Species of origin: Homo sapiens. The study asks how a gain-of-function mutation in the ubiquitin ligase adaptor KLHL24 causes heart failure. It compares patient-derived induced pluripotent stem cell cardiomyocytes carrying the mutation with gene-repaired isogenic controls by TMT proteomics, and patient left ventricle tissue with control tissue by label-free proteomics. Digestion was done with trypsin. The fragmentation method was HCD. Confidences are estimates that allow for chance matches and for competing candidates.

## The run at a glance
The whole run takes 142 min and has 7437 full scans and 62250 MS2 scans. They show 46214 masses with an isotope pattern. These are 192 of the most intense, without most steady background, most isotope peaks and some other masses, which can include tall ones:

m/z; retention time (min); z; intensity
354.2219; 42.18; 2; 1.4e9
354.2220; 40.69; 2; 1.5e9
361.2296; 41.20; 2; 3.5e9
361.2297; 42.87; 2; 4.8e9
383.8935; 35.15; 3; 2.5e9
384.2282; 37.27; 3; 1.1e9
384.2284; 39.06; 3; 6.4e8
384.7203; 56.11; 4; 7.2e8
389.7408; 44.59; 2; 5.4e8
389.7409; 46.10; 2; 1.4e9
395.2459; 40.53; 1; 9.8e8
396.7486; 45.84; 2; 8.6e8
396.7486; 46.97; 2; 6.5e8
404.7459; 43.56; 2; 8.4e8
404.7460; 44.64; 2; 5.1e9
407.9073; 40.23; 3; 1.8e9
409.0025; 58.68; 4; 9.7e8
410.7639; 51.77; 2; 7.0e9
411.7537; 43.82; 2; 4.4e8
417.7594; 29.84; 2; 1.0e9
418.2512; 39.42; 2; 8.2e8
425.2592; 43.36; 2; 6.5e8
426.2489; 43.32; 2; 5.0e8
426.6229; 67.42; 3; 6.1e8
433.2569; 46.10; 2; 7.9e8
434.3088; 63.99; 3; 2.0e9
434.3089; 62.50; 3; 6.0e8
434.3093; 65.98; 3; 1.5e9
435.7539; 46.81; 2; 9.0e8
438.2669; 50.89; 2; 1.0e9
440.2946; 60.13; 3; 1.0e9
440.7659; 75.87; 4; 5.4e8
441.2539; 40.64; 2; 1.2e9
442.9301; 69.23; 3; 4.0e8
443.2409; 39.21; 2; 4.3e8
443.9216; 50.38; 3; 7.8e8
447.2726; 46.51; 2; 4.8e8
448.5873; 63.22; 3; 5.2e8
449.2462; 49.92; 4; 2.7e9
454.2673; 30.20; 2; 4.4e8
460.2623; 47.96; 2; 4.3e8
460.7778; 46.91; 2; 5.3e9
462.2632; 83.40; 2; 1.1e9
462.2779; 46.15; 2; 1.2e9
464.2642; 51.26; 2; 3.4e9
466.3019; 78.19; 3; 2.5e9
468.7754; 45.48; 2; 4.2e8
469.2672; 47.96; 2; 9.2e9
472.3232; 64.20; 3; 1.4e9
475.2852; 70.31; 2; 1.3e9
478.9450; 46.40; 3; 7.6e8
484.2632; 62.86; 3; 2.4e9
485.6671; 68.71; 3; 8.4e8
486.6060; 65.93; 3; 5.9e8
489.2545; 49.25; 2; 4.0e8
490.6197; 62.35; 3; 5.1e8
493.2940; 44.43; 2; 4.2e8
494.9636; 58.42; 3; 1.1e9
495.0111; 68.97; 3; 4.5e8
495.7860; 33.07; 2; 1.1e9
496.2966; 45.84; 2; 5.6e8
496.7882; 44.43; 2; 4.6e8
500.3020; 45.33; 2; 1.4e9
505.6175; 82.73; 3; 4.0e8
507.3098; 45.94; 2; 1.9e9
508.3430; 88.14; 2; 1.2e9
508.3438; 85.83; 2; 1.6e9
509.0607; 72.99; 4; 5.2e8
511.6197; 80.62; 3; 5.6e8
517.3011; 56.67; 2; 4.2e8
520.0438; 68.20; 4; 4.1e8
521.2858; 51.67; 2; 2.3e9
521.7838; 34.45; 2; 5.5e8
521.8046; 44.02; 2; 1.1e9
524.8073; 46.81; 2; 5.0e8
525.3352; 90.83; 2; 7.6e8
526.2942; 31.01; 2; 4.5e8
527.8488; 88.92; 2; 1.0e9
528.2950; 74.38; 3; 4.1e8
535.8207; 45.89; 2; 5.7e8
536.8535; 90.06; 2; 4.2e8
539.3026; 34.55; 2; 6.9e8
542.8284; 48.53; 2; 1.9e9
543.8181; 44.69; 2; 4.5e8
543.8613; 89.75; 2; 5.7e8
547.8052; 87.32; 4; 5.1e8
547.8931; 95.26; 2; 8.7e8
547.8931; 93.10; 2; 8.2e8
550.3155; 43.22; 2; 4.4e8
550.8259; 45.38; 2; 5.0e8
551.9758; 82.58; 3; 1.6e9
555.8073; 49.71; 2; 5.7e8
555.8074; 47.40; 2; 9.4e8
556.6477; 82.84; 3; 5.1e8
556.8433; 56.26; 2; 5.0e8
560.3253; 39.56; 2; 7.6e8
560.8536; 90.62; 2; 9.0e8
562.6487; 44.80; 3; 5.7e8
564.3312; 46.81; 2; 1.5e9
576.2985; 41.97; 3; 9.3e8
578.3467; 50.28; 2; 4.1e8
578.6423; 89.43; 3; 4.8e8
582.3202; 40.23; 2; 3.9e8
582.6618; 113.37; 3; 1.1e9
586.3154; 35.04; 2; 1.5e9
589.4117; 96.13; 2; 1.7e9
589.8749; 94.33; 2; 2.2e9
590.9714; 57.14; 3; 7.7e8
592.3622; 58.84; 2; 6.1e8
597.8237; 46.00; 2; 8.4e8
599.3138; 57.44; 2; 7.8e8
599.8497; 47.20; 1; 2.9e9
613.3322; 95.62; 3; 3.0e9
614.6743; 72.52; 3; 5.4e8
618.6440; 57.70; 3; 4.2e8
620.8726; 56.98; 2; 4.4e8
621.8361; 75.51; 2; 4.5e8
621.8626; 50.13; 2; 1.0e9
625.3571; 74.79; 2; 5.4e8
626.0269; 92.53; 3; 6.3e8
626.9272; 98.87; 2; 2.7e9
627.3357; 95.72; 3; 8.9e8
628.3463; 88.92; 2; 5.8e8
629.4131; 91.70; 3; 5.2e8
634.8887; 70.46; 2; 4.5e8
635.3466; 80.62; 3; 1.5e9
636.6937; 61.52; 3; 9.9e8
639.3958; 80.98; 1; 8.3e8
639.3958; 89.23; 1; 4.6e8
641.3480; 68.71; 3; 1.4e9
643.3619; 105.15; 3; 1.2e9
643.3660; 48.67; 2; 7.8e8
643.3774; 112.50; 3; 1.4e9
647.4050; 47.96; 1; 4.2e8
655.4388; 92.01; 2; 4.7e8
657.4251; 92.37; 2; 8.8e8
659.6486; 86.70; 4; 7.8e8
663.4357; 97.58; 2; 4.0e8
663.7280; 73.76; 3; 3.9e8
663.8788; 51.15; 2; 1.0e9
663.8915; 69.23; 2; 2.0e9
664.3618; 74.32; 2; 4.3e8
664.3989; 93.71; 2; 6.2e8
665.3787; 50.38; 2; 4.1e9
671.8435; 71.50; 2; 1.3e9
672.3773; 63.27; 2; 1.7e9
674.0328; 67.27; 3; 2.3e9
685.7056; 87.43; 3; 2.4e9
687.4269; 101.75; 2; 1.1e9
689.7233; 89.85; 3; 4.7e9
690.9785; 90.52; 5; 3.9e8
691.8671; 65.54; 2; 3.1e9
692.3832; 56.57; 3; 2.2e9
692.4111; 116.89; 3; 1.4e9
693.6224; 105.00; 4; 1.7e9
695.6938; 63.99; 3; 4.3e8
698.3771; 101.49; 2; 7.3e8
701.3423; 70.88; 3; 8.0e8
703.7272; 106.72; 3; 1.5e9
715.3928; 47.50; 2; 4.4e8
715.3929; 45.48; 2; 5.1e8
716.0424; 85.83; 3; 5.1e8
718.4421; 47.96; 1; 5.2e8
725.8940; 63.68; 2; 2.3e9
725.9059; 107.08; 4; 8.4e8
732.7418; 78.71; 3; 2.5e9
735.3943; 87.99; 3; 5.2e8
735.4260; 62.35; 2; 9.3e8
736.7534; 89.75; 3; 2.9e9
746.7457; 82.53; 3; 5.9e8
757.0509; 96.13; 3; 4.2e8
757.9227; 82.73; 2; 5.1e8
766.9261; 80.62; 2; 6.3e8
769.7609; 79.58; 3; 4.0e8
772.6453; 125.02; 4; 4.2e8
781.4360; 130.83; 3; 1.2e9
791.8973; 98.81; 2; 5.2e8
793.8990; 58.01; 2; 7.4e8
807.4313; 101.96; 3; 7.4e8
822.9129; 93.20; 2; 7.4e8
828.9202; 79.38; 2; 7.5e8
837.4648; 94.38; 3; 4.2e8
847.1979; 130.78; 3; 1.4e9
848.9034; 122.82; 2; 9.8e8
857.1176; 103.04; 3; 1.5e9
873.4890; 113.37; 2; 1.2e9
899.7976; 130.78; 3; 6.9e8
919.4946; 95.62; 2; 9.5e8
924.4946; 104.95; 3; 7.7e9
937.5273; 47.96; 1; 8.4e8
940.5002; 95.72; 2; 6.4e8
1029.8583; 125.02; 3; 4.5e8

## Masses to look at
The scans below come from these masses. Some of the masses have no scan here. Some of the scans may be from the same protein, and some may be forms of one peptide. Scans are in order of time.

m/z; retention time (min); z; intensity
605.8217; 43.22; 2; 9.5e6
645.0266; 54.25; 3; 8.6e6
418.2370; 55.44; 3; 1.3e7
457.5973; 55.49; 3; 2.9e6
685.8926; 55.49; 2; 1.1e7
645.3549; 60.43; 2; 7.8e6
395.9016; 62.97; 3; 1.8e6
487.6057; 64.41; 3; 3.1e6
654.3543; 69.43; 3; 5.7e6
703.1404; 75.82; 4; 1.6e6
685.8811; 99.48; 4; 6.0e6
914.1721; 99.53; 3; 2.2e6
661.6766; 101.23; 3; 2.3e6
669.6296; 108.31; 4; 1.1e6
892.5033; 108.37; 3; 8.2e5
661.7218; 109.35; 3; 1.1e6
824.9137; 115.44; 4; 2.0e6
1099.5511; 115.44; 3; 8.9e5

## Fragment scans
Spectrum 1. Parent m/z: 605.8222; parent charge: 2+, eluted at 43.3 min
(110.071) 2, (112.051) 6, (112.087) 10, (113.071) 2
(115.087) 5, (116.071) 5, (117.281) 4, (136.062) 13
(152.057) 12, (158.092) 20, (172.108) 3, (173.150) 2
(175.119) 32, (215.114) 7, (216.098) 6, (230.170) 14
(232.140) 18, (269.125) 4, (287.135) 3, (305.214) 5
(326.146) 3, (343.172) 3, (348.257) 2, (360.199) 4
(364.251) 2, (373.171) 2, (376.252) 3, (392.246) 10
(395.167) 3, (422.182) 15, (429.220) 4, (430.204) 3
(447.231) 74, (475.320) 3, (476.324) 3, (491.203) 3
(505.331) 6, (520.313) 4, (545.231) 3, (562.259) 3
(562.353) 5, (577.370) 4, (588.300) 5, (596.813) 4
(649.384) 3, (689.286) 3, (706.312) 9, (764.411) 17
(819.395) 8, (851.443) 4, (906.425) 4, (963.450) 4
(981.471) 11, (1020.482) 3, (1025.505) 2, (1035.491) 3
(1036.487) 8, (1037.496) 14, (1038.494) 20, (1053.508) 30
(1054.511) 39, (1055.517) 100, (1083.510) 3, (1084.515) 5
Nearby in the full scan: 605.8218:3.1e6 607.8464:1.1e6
Likeliest peptide: (+304.21)-SIGSDSQGR (0.99)
From: Pericentriolar material 1 protein (PCM1, Q15154)
Peak assignments:
447.231 → y4
175.119 → y1
158.092 → y1-NH3
232.140 → y2
764.411 → b5
392.246 → b1
112.087 → imm(R-NH3)
706.312 → y7
819.395 → y8
215.114 → y2-NH3
505.331 → b2
305.214 → intact tag
562.353 → b3
360.199 → y3
429.220 → y4-H2O
851.443 → b6
596.813 → parent-H2O^2
562.259 → y5
430.204 → y4-NH3
689.286 → y7-NH3
545.231 → y5-NH3
343.172 → y3-NH3
649.384 → b4
373.171 → internal-IGSD
364.251 → a1

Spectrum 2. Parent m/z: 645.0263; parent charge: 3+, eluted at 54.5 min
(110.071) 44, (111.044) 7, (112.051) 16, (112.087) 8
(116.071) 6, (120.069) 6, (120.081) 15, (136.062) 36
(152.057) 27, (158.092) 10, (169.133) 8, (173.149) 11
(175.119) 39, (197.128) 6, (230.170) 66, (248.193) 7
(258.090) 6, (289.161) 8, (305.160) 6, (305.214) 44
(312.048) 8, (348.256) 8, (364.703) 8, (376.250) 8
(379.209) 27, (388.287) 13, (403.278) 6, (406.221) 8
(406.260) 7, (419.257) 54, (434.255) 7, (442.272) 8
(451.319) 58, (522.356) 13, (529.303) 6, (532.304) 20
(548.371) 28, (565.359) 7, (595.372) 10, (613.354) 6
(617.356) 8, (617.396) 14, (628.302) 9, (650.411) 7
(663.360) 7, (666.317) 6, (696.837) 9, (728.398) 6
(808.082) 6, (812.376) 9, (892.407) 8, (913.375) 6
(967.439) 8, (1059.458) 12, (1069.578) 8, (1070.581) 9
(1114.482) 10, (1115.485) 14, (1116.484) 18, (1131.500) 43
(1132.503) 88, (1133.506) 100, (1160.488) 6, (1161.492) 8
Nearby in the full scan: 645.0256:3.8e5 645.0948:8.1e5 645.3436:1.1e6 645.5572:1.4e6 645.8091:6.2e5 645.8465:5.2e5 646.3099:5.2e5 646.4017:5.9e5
Likeliest peptide: (+304.21)-HSAQTEEPVQAK(+304.21) (0.90)
From: Pericentriolar material 1 protein (PCM1, Q15154)
Peak assignments:
451.319 → y1
110.071 → imm(H)
305.214 → intact tag
522.356 → y2
406.221 → b5-H2O^2
442.272 → b1
364.703 → b4^2
650.411 → y3
529.303 → b2
728.398 → b4

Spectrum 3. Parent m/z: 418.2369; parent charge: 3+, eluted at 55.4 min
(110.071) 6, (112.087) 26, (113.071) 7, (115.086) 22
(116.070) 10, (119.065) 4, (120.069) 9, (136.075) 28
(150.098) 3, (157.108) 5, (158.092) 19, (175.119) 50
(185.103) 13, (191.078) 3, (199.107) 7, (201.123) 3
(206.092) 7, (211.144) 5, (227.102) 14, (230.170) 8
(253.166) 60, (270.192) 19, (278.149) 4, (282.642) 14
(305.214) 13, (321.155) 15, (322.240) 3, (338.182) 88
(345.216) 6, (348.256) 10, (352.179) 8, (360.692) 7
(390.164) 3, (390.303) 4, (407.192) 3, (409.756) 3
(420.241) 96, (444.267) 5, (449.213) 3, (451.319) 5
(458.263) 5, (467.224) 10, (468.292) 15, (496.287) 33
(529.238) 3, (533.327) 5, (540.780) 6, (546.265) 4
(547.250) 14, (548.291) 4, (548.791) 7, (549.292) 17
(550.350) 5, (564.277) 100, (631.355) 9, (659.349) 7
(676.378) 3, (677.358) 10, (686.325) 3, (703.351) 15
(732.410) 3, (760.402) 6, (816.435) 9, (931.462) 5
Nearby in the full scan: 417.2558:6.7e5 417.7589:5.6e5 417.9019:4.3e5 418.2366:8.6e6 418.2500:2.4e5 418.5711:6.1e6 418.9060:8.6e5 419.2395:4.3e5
Likeliest peptide: (+304.21)-DIRPEYR (0.99)
From: Nuclear factor 1 A-type (NFIA, Q12857)
Peak assignments:
564.277 → y4
420.241 → b1
338.182 → y2
175.119 → y1
496.287 → internal-IRPE
136.075 → imm(Y)
112.087 → imm(R-NH3)
270.192 → internal-IR
158.092 → y1-NH3
321.155 → y2-NH3
703.351 → y5-NH3
282.642 → y4^2
227.102 → internal-PE
547.250 → y4-NH3
305.214 → intact tag
467.224 → y3
816.435 → y6-NH3
352.179 → y5-NH3^2
199.107 → internal-PE-CO
360.692 → y5^2
345.216 → b3^2
458.263 → b5^2
533.327 → b2
157.108 → y1-H2O
546.265 → y4-H2O
390.164 → internal-PEY
449.213 → y3-H2O

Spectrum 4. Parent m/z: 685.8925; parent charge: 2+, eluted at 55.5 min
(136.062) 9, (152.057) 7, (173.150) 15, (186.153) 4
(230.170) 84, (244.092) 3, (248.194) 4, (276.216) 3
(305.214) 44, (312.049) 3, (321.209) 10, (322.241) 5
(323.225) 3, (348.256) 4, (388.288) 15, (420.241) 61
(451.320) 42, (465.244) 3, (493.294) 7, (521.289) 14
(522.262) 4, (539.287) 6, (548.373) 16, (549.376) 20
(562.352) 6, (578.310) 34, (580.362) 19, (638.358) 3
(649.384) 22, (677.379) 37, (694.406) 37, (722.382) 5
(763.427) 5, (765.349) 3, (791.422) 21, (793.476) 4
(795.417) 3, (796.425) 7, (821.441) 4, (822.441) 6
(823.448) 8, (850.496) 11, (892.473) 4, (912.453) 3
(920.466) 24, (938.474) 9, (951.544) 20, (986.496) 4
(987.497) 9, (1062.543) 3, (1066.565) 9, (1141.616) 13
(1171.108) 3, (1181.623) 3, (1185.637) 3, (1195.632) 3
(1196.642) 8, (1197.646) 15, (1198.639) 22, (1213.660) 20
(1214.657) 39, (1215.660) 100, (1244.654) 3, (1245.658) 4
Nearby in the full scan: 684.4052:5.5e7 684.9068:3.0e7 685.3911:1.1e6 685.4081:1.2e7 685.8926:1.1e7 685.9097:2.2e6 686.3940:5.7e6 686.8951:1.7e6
Likeliest peptide: (+304.21)-DTGVNEK(+304.21) (0.99)
From: Pericentriolar material 1 protein (PCM1, Q15154)
Peak assignments:
420.241 → b1
305.214 → intact tag
451.320 → y1
694.406 → y3
677.379 → b4
578.310 → b3
920.466 → b6
649.384 → a4
791.422 → b5
951.544 → y6
580.362 → y2
521.289 → b2
850.496 → y5
493.294 → a2
562.352 → y2-H2O
763.427 → a5
793.476 → y4
892.473 → a6

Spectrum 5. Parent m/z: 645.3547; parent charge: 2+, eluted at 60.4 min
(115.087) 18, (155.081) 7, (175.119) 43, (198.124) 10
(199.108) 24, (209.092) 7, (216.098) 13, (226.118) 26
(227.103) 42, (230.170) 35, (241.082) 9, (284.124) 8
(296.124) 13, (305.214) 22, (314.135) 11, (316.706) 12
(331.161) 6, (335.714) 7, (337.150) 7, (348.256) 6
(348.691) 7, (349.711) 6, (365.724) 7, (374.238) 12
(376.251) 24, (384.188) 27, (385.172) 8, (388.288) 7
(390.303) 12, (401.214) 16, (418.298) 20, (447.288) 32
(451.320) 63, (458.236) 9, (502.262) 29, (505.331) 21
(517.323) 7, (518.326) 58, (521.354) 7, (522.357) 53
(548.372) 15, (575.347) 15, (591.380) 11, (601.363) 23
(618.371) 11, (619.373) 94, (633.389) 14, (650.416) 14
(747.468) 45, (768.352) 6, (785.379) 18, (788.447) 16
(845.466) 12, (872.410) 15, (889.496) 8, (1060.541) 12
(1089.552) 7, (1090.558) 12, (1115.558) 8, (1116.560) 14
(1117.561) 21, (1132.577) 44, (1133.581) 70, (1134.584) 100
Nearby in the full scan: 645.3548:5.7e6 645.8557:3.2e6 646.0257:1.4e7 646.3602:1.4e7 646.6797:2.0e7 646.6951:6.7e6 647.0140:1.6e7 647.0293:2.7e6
Likeliest peptide: (+304.21)-LSPGETPER (0.99)
From: Phostensin (PPP1R18, Q6NYC8)
Peak assignments:
175.119 → y1
502.262 → y4
384.188 → y3-NH3
305.214 → intact tag
505.331 → b2
418.298 → b1
785.379 → y7
788.447 → b5
401.214 → y3
872.410 → y8
390.303 → a1
889.496 → b6
768.352 → y7-NH3
Probably mixed in: (+304.21)-AAATPESQEPQAK(+304.21) [z=3] - b2 447.288, y1 451.320, b3 518.326, y2 522.357, b4 619.373, y3 650.416, y4 747.468, b6 845.466

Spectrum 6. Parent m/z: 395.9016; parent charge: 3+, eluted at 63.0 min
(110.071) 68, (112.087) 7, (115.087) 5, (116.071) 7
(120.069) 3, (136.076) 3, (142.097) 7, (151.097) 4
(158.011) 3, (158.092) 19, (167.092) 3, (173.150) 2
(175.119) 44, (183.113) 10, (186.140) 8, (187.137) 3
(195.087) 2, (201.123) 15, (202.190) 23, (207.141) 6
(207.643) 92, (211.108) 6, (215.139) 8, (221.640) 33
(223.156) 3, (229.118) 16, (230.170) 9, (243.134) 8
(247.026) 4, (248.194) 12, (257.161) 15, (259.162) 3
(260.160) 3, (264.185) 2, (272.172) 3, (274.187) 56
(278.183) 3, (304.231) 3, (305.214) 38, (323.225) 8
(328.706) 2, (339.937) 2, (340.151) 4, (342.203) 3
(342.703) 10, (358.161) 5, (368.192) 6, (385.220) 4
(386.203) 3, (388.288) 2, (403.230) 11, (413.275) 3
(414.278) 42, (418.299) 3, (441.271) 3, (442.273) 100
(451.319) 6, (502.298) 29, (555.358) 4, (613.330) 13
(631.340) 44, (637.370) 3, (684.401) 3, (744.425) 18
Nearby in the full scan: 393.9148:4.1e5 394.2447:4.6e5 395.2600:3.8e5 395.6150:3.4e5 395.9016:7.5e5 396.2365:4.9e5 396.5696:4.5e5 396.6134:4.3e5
Likeliest peptide: (+304.21)-HIEVEVR (0.99)
From: Nucleolar protein 11 (NOL11, Q9H8H0)
Peak assignments:
442.273 → b1
110.071 → imm(H)
274.187 → y2
175.119 → y1
631.340 → y5
414.278 → a1
305.214 → intact tag
221.640 → b1^2
502.298 → y4
158.092 → y1-NH3
744.425 → y6
229.118 → internal-EV
201.123 → internal-EV-CO
257.161 → y2-NH3
613.330 → y5-H2O
403.230 → y3
342.703 → b3^2
215.139 → internal-IE-CO
243.134 → internal-IE
112.087 → imm(R-NH3)
211.108 → internal-EV-H2O
358.161 → internal-EVE
340.151 → internal-EVE-H2O
555.358 → b2
385.220 → y3-H2O
386.203 → y3-NH3
342.203 → internal-IEV
278.183 → b2^2
684.401 → b3

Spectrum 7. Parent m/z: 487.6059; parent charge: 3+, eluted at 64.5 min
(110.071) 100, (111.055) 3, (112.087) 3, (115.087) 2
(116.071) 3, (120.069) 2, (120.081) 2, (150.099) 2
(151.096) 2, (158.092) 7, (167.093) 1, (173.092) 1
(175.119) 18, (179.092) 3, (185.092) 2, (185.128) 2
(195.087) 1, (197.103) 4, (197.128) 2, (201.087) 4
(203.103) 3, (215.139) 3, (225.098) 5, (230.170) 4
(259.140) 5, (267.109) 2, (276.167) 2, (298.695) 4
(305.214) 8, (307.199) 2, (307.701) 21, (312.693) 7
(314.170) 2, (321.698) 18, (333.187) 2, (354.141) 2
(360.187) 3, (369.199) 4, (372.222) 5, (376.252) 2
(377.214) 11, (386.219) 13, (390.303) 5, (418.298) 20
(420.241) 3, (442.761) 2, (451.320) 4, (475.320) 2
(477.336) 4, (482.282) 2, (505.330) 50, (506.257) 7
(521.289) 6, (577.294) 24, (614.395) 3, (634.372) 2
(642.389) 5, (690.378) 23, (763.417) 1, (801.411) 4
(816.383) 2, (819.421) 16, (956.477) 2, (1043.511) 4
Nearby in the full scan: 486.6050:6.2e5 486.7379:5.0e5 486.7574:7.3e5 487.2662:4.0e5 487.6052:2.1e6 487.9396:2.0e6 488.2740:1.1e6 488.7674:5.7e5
Likeliest peptide: (+304.21)-LSHELAETTR (0.99)
From: Protein bicaudal D homolog 2 (BICD2, Q8TD16)
Peak assignments:
110.071 → imm(H)
505.330 → b2
577.294 → y5
690.378 → y6
418.298 → b1
175.119 → y1
321.698 → b3^2
819.421 → y7
386.219 → b4^2
377.214 → y3
305.214 → intact tag
506.257 → y4
158.092 → y1-NH3
312.693 → b3-H2O^2
259.140 → y2-NH3
390.303 → a1
225.098 → internal-SH
642.389 → b3
1043.511 → y9
801.411 → y7-H2O
197.103 → internal-SH-CO
477.336 → a2
201.087 → internal-AE
360.187 → y3-NH3
112.087 → imm(R-NH3)
203.103 → internal-TT
614.395 → a3
276.167 → y2
185.128 → internal-LA
442.761 → b5^2
354.141 → internal-SHE
956.477 → y8
267.109 → internal-HE
314.170 → internal-ELA
185.092 → internal-TT-H2O
173.092 → internal-AE-CO
Probably mixed in: (+304.21)-DTLENTIGHR [z=3] - y3 369.199, y4 482.282, b2 521.289, b3 634.372, b4 763.417

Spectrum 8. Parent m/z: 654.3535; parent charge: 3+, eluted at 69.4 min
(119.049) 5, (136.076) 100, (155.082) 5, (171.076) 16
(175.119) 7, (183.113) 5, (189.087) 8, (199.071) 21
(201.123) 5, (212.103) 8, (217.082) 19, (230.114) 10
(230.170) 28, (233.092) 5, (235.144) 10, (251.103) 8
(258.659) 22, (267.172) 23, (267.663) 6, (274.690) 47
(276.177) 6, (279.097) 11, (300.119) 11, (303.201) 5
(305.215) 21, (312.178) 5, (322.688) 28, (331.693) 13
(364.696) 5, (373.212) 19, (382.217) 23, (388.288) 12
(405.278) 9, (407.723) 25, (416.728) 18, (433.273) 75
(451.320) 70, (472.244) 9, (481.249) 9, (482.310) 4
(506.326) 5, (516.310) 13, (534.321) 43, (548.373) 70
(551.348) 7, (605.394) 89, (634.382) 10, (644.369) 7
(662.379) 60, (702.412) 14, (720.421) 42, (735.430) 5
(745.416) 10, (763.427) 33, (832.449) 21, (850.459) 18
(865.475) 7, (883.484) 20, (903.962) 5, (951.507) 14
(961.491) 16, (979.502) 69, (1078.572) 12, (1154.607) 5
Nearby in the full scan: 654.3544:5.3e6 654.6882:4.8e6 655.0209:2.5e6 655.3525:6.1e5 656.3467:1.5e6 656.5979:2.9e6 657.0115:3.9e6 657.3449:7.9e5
Likeliest peptide: (+304.21)-QTQTSEVYDGPK(+304.21) (0.99)
From: Pericentriolar material 1 protein (PCM1, Q15154)
Peak assignments:
136.076 → imm(Y)
605.394 → y3
433.273 → b1
451.320 → y1
548.373 → y2
979.502 → b6
662.379 → b3
274.690 → y2^2
534.321 → b2
720.421 → y4
763.427 → b4
832.449 → b5-H2O
305.215 → intact tag
199.071 → internal-SE-H2O
883.484 → y5
217.082 → internal-SE
850.459 → b5
171.076 → internal-TS-H2O
961.491 → b6-H2O
951.507 → a6
702.412 → y4-H2O
516.310 → b2-H2O
1078.572 → b7
279.097 → internal-YD
745.416 → b4-H2O
634.382 → a3
230.114 → internal-TQ
405.278 → a1
212.103 → internal-TQ-H2O
189.087 → internal-TS
251.103 → internal-YD-CO
644.369 → b3-H2O
865.475 → y5-H2O
303.201 → y3^2
506.326 → a2
155.082 → internal-GP
735.430 → a4

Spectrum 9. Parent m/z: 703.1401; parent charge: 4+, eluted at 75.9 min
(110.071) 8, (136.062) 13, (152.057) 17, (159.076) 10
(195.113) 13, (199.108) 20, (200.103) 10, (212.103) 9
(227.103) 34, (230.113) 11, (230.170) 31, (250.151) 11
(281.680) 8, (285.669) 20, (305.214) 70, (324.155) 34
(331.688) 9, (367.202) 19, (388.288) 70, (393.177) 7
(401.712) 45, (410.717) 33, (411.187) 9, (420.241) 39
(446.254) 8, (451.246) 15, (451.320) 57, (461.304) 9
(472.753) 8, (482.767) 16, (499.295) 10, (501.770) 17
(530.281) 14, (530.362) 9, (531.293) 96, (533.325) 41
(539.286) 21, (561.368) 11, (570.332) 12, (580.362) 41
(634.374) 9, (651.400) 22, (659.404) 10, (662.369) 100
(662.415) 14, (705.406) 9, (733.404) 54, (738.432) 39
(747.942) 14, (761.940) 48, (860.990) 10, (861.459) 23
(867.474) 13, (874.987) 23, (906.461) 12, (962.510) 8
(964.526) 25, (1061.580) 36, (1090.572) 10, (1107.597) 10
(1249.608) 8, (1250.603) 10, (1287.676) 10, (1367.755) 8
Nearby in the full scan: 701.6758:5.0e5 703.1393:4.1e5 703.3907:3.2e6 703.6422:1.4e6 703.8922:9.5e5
Likeliest peptide: (+304.21)-DIEAQTQK(+304.21)PEPPESAEK(+304.21) (0.99)
From: Phostensin (PPP1R18, Q6NYC8)
Peak assignments:
662.369 → b3
531.293 → y7^2
305.214 → intact tag
451.320 → y1
733.404 → b4
761.940 → b8^2
580.362 → y2
533.325 → b2
420.241 → b1
738.432 → y4
1061.580 → y7
324.155 → internal-PEP
227.103 → internal-PE
964.526 → y6
861.459 → b5
874.987 → b10^2
651.400 → y3
199.108 → internal-PE-CO
482.767 → y6^2
662.415 → internal-TQK(+304.21)
867.474 → y5
195.113 → internal-PP
561.368 → internal-QK(+304.21)
230.113 → internal-QT
1090.572 → b7
659.404 → internal-K(+304.21)PE
200.103 → internal-AQ
1287.676 → y9
159.076 → internal-SA
705.406 → a4
411.187 → internal-PPES
530.362 → internal-K(+304.21)P
634.374 → a3
212.103 → internal-QT-H2O
281.680 → y2-H2O^2
962.510 → b6

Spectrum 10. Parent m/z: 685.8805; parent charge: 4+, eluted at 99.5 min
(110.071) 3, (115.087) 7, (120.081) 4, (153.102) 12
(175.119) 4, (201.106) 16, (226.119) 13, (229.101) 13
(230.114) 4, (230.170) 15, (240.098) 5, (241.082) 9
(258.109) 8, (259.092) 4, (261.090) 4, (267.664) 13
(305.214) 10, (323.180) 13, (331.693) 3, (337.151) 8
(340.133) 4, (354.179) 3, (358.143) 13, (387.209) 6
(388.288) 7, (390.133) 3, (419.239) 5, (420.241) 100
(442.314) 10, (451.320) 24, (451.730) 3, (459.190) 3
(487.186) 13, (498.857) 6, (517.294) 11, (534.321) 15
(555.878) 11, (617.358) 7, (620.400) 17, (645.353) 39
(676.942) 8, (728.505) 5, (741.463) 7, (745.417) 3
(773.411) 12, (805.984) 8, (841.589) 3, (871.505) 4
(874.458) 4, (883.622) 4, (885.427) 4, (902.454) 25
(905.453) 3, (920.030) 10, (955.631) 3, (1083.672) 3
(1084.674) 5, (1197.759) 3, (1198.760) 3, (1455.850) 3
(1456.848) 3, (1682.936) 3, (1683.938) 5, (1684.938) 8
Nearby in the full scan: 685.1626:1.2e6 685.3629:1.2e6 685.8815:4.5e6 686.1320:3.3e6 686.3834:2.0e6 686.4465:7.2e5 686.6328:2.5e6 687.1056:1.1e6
Likeliest peptide: (+304.21)-DPQQEPMEEIENLK(+304.21)K(+304.21) (0.99)
From: Pericentriolar material 1 protein (PCM1, Q15154)
Peak assignments:
420.241 → b1
645.353 → b3
902.454 → b5
451.320 → y1
620.400 → y5^2
201.106 → internal-PM-CO
229.101 → internal-PM
487.186 → internal-EPME
358.143 → internal-EPM
226.119 → internal-PQ
773.411 → b4
555.878 → y4^2
517.294 → b2
920.030 → y10^2
305.214 → intact tag
442.314 → y2^2
241.082 → internal-EE-H2O
805.984 → y8^2
258.109 → internal-QE
676.942 → y6^2
617.358 → a3
741.463 → y7^2
498.857 → y3^2
240.098 → internal-QE-H2O
261.090 → internal-ME
874.458 → a5
259.092 → internal-EE
883.622 → y2
871.505 → y9^2
340.133 → internal-EPM-H2O
230.114 → internal-QE-CO
885.427 → b5-NH3
354.179 → internal-PQQ
390.133 → internal-MEE
745.417 → a4

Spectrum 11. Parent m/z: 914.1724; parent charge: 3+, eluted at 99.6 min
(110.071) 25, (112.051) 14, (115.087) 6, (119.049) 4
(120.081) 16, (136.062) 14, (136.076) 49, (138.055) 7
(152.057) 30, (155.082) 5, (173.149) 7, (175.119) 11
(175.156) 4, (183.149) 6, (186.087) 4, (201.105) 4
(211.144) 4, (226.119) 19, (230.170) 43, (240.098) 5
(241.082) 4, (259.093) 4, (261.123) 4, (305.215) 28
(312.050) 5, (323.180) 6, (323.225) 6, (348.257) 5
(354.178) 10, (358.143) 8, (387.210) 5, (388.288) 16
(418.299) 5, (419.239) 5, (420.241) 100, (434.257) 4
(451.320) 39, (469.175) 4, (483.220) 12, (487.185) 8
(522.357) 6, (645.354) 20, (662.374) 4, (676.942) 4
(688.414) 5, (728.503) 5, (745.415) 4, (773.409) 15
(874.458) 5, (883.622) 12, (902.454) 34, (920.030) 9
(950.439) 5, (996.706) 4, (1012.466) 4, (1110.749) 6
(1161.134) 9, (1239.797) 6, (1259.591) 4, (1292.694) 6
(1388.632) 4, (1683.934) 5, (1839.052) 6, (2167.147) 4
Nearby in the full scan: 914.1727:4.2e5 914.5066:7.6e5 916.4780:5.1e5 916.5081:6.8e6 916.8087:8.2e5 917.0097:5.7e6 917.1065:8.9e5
The same neutral mass as scan 10, in a different charge state and at about the same time. The peaks in common include that scan's b1, b3, b4, b5, y1, y2, y6^2 and y10^2.
Likeliest peptide: (+304.21)-DPQQEPMEEIENLK(+304.21)K(+304.21) (0.99)
From: Pericentriolar material 1 protein (PCM1, Q15154)
Peak assignments:
420.241 → b1
451.320 → y1
902.454 → b5
305.215 → intact tag
645.354 → b3
773.409 → b4
883.622 → y2
483.220 → internal-PQQE
354.178 → internal-PQQ
920.030 → y10^2
1161.134 → y14^2
358.143 → internal-EPM
487.185 → internal-EPME
1110.749 → y4
1239.797 → y5
1839.052 → y10
874.458 → a5
1388.632 → b9
1259.591 → b8
745.415 → a4
996.706 → y3
676.942 → y6^2

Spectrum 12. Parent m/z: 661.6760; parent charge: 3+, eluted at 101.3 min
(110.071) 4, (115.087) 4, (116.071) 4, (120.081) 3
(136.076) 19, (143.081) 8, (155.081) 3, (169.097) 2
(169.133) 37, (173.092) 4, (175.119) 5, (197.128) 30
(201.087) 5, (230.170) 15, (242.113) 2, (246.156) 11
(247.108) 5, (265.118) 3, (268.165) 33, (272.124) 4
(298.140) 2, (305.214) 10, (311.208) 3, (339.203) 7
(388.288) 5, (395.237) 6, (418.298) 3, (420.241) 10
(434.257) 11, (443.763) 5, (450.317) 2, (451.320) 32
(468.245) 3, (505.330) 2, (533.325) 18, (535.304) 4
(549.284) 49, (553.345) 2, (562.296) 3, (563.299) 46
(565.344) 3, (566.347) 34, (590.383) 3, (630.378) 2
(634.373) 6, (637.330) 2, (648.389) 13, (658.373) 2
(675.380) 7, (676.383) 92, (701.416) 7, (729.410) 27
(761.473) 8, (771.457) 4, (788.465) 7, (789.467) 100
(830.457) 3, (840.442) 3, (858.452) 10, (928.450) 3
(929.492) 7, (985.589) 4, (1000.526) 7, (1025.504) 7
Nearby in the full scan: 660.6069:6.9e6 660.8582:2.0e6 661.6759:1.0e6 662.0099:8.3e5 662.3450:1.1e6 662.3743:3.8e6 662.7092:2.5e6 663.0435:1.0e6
Likeliest peptide: (+304.21)-DLPAEQPGSFLYDAR (0.90)
From: Semaphorin-4C (SEMA4C, Q9C0C4)
Peak assignments:
136.076 → imm(Y)
533.325 → b2
246.156 → y2
420.241 → b1
305.214 → intact tag
701.416 → b4
1025.504 → y9
175.119 → y1
120.081 → imm(F)
928.450 → y8
830.457 → b5
637.330 → y5
505.330 → a2
630.378 → b3
Probably mixed in: (+304.21)-EEIIPVAAEYDK(+304.21) [z=3] - y1 451.320, b2 563.299, y2 566.347, b3 676.383, y3 729.410, b4 789.467, y4 858.452, y5 929.492, b6 985.589, y6 1000.526

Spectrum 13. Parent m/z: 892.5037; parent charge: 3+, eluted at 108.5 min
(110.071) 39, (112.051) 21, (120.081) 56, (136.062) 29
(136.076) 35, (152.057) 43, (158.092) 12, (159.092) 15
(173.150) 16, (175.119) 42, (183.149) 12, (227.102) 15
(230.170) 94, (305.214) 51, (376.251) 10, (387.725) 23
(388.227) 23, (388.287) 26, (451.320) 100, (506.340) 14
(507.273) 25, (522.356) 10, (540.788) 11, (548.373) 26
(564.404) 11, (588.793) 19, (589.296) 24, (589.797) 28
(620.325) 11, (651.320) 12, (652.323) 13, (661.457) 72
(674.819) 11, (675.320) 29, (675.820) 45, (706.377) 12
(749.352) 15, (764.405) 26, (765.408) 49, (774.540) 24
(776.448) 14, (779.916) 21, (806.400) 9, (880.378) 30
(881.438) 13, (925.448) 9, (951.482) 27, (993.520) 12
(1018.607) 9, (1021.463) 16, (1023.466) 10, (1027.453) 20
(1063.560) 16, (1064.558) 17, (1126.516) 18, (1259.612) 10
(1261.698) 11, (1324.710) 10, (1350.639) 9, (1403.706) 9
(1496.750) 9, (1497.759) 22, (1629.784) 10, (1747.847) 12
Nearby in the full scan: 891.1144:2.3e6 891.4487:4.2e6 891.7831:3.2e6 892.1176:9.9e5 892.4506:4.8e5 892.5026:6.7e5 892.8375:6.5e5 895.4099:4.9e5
Likeliest peptide: (+304.21)-SDEEDFVK(+304.21)VEDLPLK(+304.21) (0.99)
From: Pericentriolar material 1 protein (PCM1, Q15154)
Peak assignments:
451.320 → y1
661.457 → y3
120.081 → imm(F)
305.214 → intact tag
880.378 → b5
951.482 → b11^2
507.273 → b2
774.540 → y4
779.916 → b8^2
1027.453 → b6
1126.516 → b7
776.448 → internal-K(+304.21)VED
564.404 → y2
1018.607 → y6

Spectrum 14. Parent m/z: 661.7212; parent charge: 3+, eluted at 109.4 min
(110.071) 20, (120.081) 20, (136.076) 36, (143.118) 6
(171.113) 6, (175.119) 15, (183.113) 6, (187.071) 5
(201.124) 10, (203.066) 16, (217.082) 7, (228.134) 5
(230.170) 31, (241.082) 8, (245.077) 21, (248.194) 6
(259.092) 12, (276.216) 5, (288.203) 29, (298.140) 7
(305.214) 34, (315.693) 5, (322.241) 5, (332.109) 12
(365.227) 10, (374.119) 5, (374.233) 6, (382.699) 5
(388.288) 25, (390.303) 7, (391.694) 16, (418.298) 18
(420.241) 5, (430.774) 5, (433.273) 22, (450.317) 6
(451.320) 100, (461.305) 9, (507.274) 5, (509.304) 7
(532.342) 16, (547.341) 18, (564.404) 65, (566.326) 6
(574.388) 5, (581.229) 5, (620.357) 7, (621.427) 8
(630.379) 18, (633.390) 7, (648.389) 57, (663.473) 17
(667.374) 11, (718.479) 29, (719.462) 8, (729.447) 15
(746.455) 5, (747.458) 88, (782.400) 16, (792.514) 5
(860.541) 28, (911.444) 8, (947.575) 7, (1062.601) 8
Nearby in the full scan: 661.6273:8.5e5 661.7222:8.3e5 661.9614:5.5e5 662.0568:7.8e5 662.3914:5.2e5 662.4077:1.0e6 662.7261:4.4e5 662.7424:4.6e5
Likeliest peptide: (+304.21)-IETVISDEEVIK(+304.21) (0.99)
From: Nucleolar protein 11 (NOL11, Q9H8H0)
Peak assignments:
451.320 → y1
747.458 → b4
564.404 → y2
648.389 → b3
305.214 → intact tag
860.541 → b5
245.077 → internal-DE
418.298 → b1
630.379 → b3-H2O
547.341 → b2
663.473 → y3
203.066 → internal-SD
729.447 → b4-H2O
332.109 → internal-SDE
259.092 → internal-EE
201.124 → internal-TV
1062.601 → b7
719.462 → a4
241.082 → internal-EE-H2O
947.575 → b6
217.082 → internal-DE-CO
390.303 → a1
183.113 → internal-TV-H2O
792.514 → y4
374.119 → internal-DEE

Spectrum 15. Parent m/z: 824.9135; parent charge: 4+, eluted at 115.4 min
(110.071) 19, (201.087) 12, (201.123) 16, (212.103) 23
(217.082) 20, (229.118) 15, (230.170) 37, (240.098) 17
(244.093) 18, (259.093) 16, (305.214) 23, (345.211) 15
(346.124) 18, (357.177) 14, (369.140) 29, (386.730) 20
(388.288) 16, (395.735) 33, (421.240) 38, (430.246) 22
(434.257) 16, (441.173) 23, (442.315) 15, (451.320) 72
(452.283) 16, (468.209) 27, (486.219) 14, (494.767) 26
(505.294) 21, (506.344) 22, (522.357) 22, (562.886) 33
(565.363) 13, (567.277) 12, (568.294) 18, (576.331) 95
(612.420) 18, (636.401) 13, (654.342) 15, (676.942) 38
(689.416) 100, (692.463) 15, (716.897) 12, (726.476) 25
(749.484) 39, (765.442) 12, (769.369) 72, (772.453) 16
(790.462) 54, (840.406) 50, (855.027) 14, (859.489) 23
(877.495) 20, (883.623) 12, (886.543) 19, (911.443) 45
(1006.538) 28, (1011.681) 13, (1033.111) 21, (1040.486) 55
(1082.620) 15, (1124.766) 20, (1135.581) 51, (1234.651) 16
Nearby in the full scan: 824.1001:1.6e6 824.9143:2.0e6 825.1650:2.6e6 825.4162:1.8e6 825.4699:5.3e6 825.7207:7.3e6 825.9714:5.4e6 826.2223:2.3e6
Likeliest peptide: (+304.21)-FSDDAAEPNNDAEALVNGFEHGGLAK(+304.21) (0.90)
From: Protein bicaudal D homolog 2 (BICD2, Q8TD16)
Peak assignments:
451.320 → y1
769.369 → b4
1040.486 → b7
840.406 → b5
911.443 → b6
749.484 → y5
305.214 → intact tag
441.173 → internal-PNND
522.357 → y2
110.071 → imm(H)
886.543 → y6
452.283 → b1
692.463 → y4
654.342 → b3
716.897 → y11^2
Probably mixed in: (+304.21)-EAALTSEEVGADLEQVEVLQK(+304.21)K(+304.21) [z=4] - b2 505.294, b3 576.331, b4 689.416, b5 790.462, b6 877.495, y2 883.623, b7 1006.538, y3 1011.681, y4 1124.766, b8 1135.581, b9 1234.651

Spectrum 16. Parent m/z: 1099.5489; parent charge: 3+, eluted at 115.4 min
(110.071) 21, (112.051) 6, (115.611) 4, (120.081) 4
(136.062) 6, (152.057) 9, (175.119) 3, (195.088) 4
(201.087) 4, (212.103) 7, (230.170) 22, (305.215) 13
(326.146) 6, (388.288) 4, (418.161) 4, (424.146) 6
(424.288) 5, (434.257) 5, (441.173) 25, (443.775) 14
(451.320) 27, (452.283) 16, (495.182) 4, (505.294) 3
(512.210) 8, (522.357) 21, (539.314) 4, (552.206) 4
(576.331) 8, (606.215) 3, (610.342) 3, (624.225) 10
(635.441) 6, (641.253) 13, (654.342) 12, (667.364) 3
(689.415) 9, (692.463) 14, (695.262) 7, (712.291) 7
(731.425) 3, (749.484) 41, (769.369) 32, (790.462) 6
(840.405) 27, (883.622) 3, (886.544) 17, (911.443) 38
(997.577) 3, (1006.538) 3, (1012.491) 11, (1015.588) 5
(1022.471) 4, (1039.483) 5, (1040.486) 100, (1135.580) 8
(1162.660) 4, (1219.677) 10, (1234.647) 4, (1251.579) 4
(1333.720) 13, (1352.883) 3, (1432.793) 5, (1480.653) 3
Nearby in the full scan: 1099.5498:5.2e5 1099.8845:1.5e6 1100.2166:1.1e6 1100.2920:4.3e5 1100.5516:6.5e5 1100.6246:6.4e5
Same neutral mass as scan 15, in a different charge state and at about the same time. The peaks in common include scan 15's b5, b6, b7, y1, y2, y4, y5 and y6.
Likeliest peptide: (+304.21)-FSDDAAEPNNDAEALVNGFEHGGLAK(+304.21) (0.99)
From: Protein bicaudal D homolog 2 (BICD2, Q8TD16)
Peak assignments:
1040.486 → b7
749.484 → y5
911.443 → b6
769.369 → b4
451.320 → y1
840.405 → b5
441.173 → internal-PNND
522.357 → y2
110.071 → imm(H)
886.544 → y6
452.283 → b1
443.775 → y6^2
692.463 → y4
1333.720 → y10
305.215 → intact tag
641.253 → internal-PNNDAE
654.342 → b3
1012.491 → a7
1219.677 → y9
512.210 → internal-PNNDA
212.103 → internal-PN
326.146 → internal-PNN
635.441 → y3
424.288 → a1
1015.588 → y7
1432.793 → y11
539.314 → b2
201.087 → internal-AE
1251.579 → b9
195.088 → internal-HG
1022.471 → b7-H2O
120.081 → imm(F)
1162.660 → y8
667.364 → y10^2
997.577 → y7-H2O
610.342 → y9^2
1480.653 → b11
Probably mixed in: (+304.21)-EAALTSEEVGADLEQVEVLQK(+304.21)K(+304.21) [z=3] - b2 505.294, b3 576.331, b4 689.415, b5 790.462, y2 883.622, b7 1006.538, b8 1135.580, b9 1234.647, y6 1352.883

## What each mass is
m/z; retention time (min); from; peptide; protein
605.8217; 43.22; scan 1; (+304.21)-SIGSDSQGR; PCM1
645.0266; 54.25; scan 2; (+304.21)-HSAQTEEPVQAK(+304.21); PCM1
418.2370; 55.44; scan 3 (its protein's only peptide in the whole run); (+304.21)-DIRPEYR; NFIA (rests on one peptide)
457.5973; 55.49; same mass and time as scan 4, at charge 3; (+304.21)-DTGVNEK(+304.21); PCM1
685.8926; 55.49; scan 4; (+304.21)-DTGVNEK(+304.21); PCM1
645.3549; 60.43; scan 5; (+304.21)-LSPGETPER; PPP1R18
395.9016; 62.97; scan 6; (+304.21)-HIEVEVR; NOL11
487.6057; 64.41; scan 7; (+304.21)-LSHELAETTR; BICD2
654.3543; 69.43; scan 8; (+304.21)-QTQTSEVYDGPK(+304.21); PCM1
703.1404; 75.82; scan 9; (+304.21)-DIEAQTQK(+304.21)PEPPESAEK(+304.21); PPP1R18
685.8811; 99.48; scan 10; (+304.21)-DPQQEPMEEIENLK(+304.21)K(+304.21); PCM1
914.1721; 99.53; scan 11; (+304.21)-DPQQEPMEEIENLK(+304.21)K(+304.21); PCM1
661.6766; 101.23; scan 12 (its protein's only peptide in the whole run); (+304.21)-DLPAEQPGSFLYDAR; SEMA4C (rests on one peptide)
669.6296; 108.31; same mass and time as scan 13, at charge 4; (+304.21)-SDEEDFVK(+304.21)VEDLPLK(+304.21); PCM1
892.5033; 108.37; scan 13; (+304.21)-SDEEDFVK(+304.21)VEDLPLK(+304.21); PCM1
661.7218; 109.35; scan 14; (+304.21)-IETVISDEEVIK(+304.21); NOL11
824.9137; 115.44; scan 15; (+304.21)-FSDDAAEPNNDAEALVNGFEHGGLAK(+304.21); BICD2
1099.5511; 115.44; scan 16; (+304.21)-FSDDAAEPNNDAEALVNGFEHGGLAK(+304.21); BICD2

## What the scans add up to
- Scans 1, 2, 4, 8, 10, 11 and 13: 6 peptides of Pericentriolar material 1 protein (PCM1, Q15154). These scans cover residues 116-124, 264-278, 723-729, 1334-1345, 1750-1761 and 1958-1972 of its 2024 residues.
- Scans 5 and 9: 2 peptides of Phostensin (PPP1R18, Q6NYC8). These scans cover residues 194-202 and 348-364 of its 613 residues.
- Scans 6 and 14: 2 peptides of Nucleolar protein 11 (NOL11, Q9H8H0). These scans cover residues 143-154 and 412-418 of its 719 residues.
- Scans 7, 15 and 16: 2 peptides of Protein bicaudal D homolog 2 (BICD2, Q8TD16). These scans cover residues 29-38 and 285-310 of its 824 residues.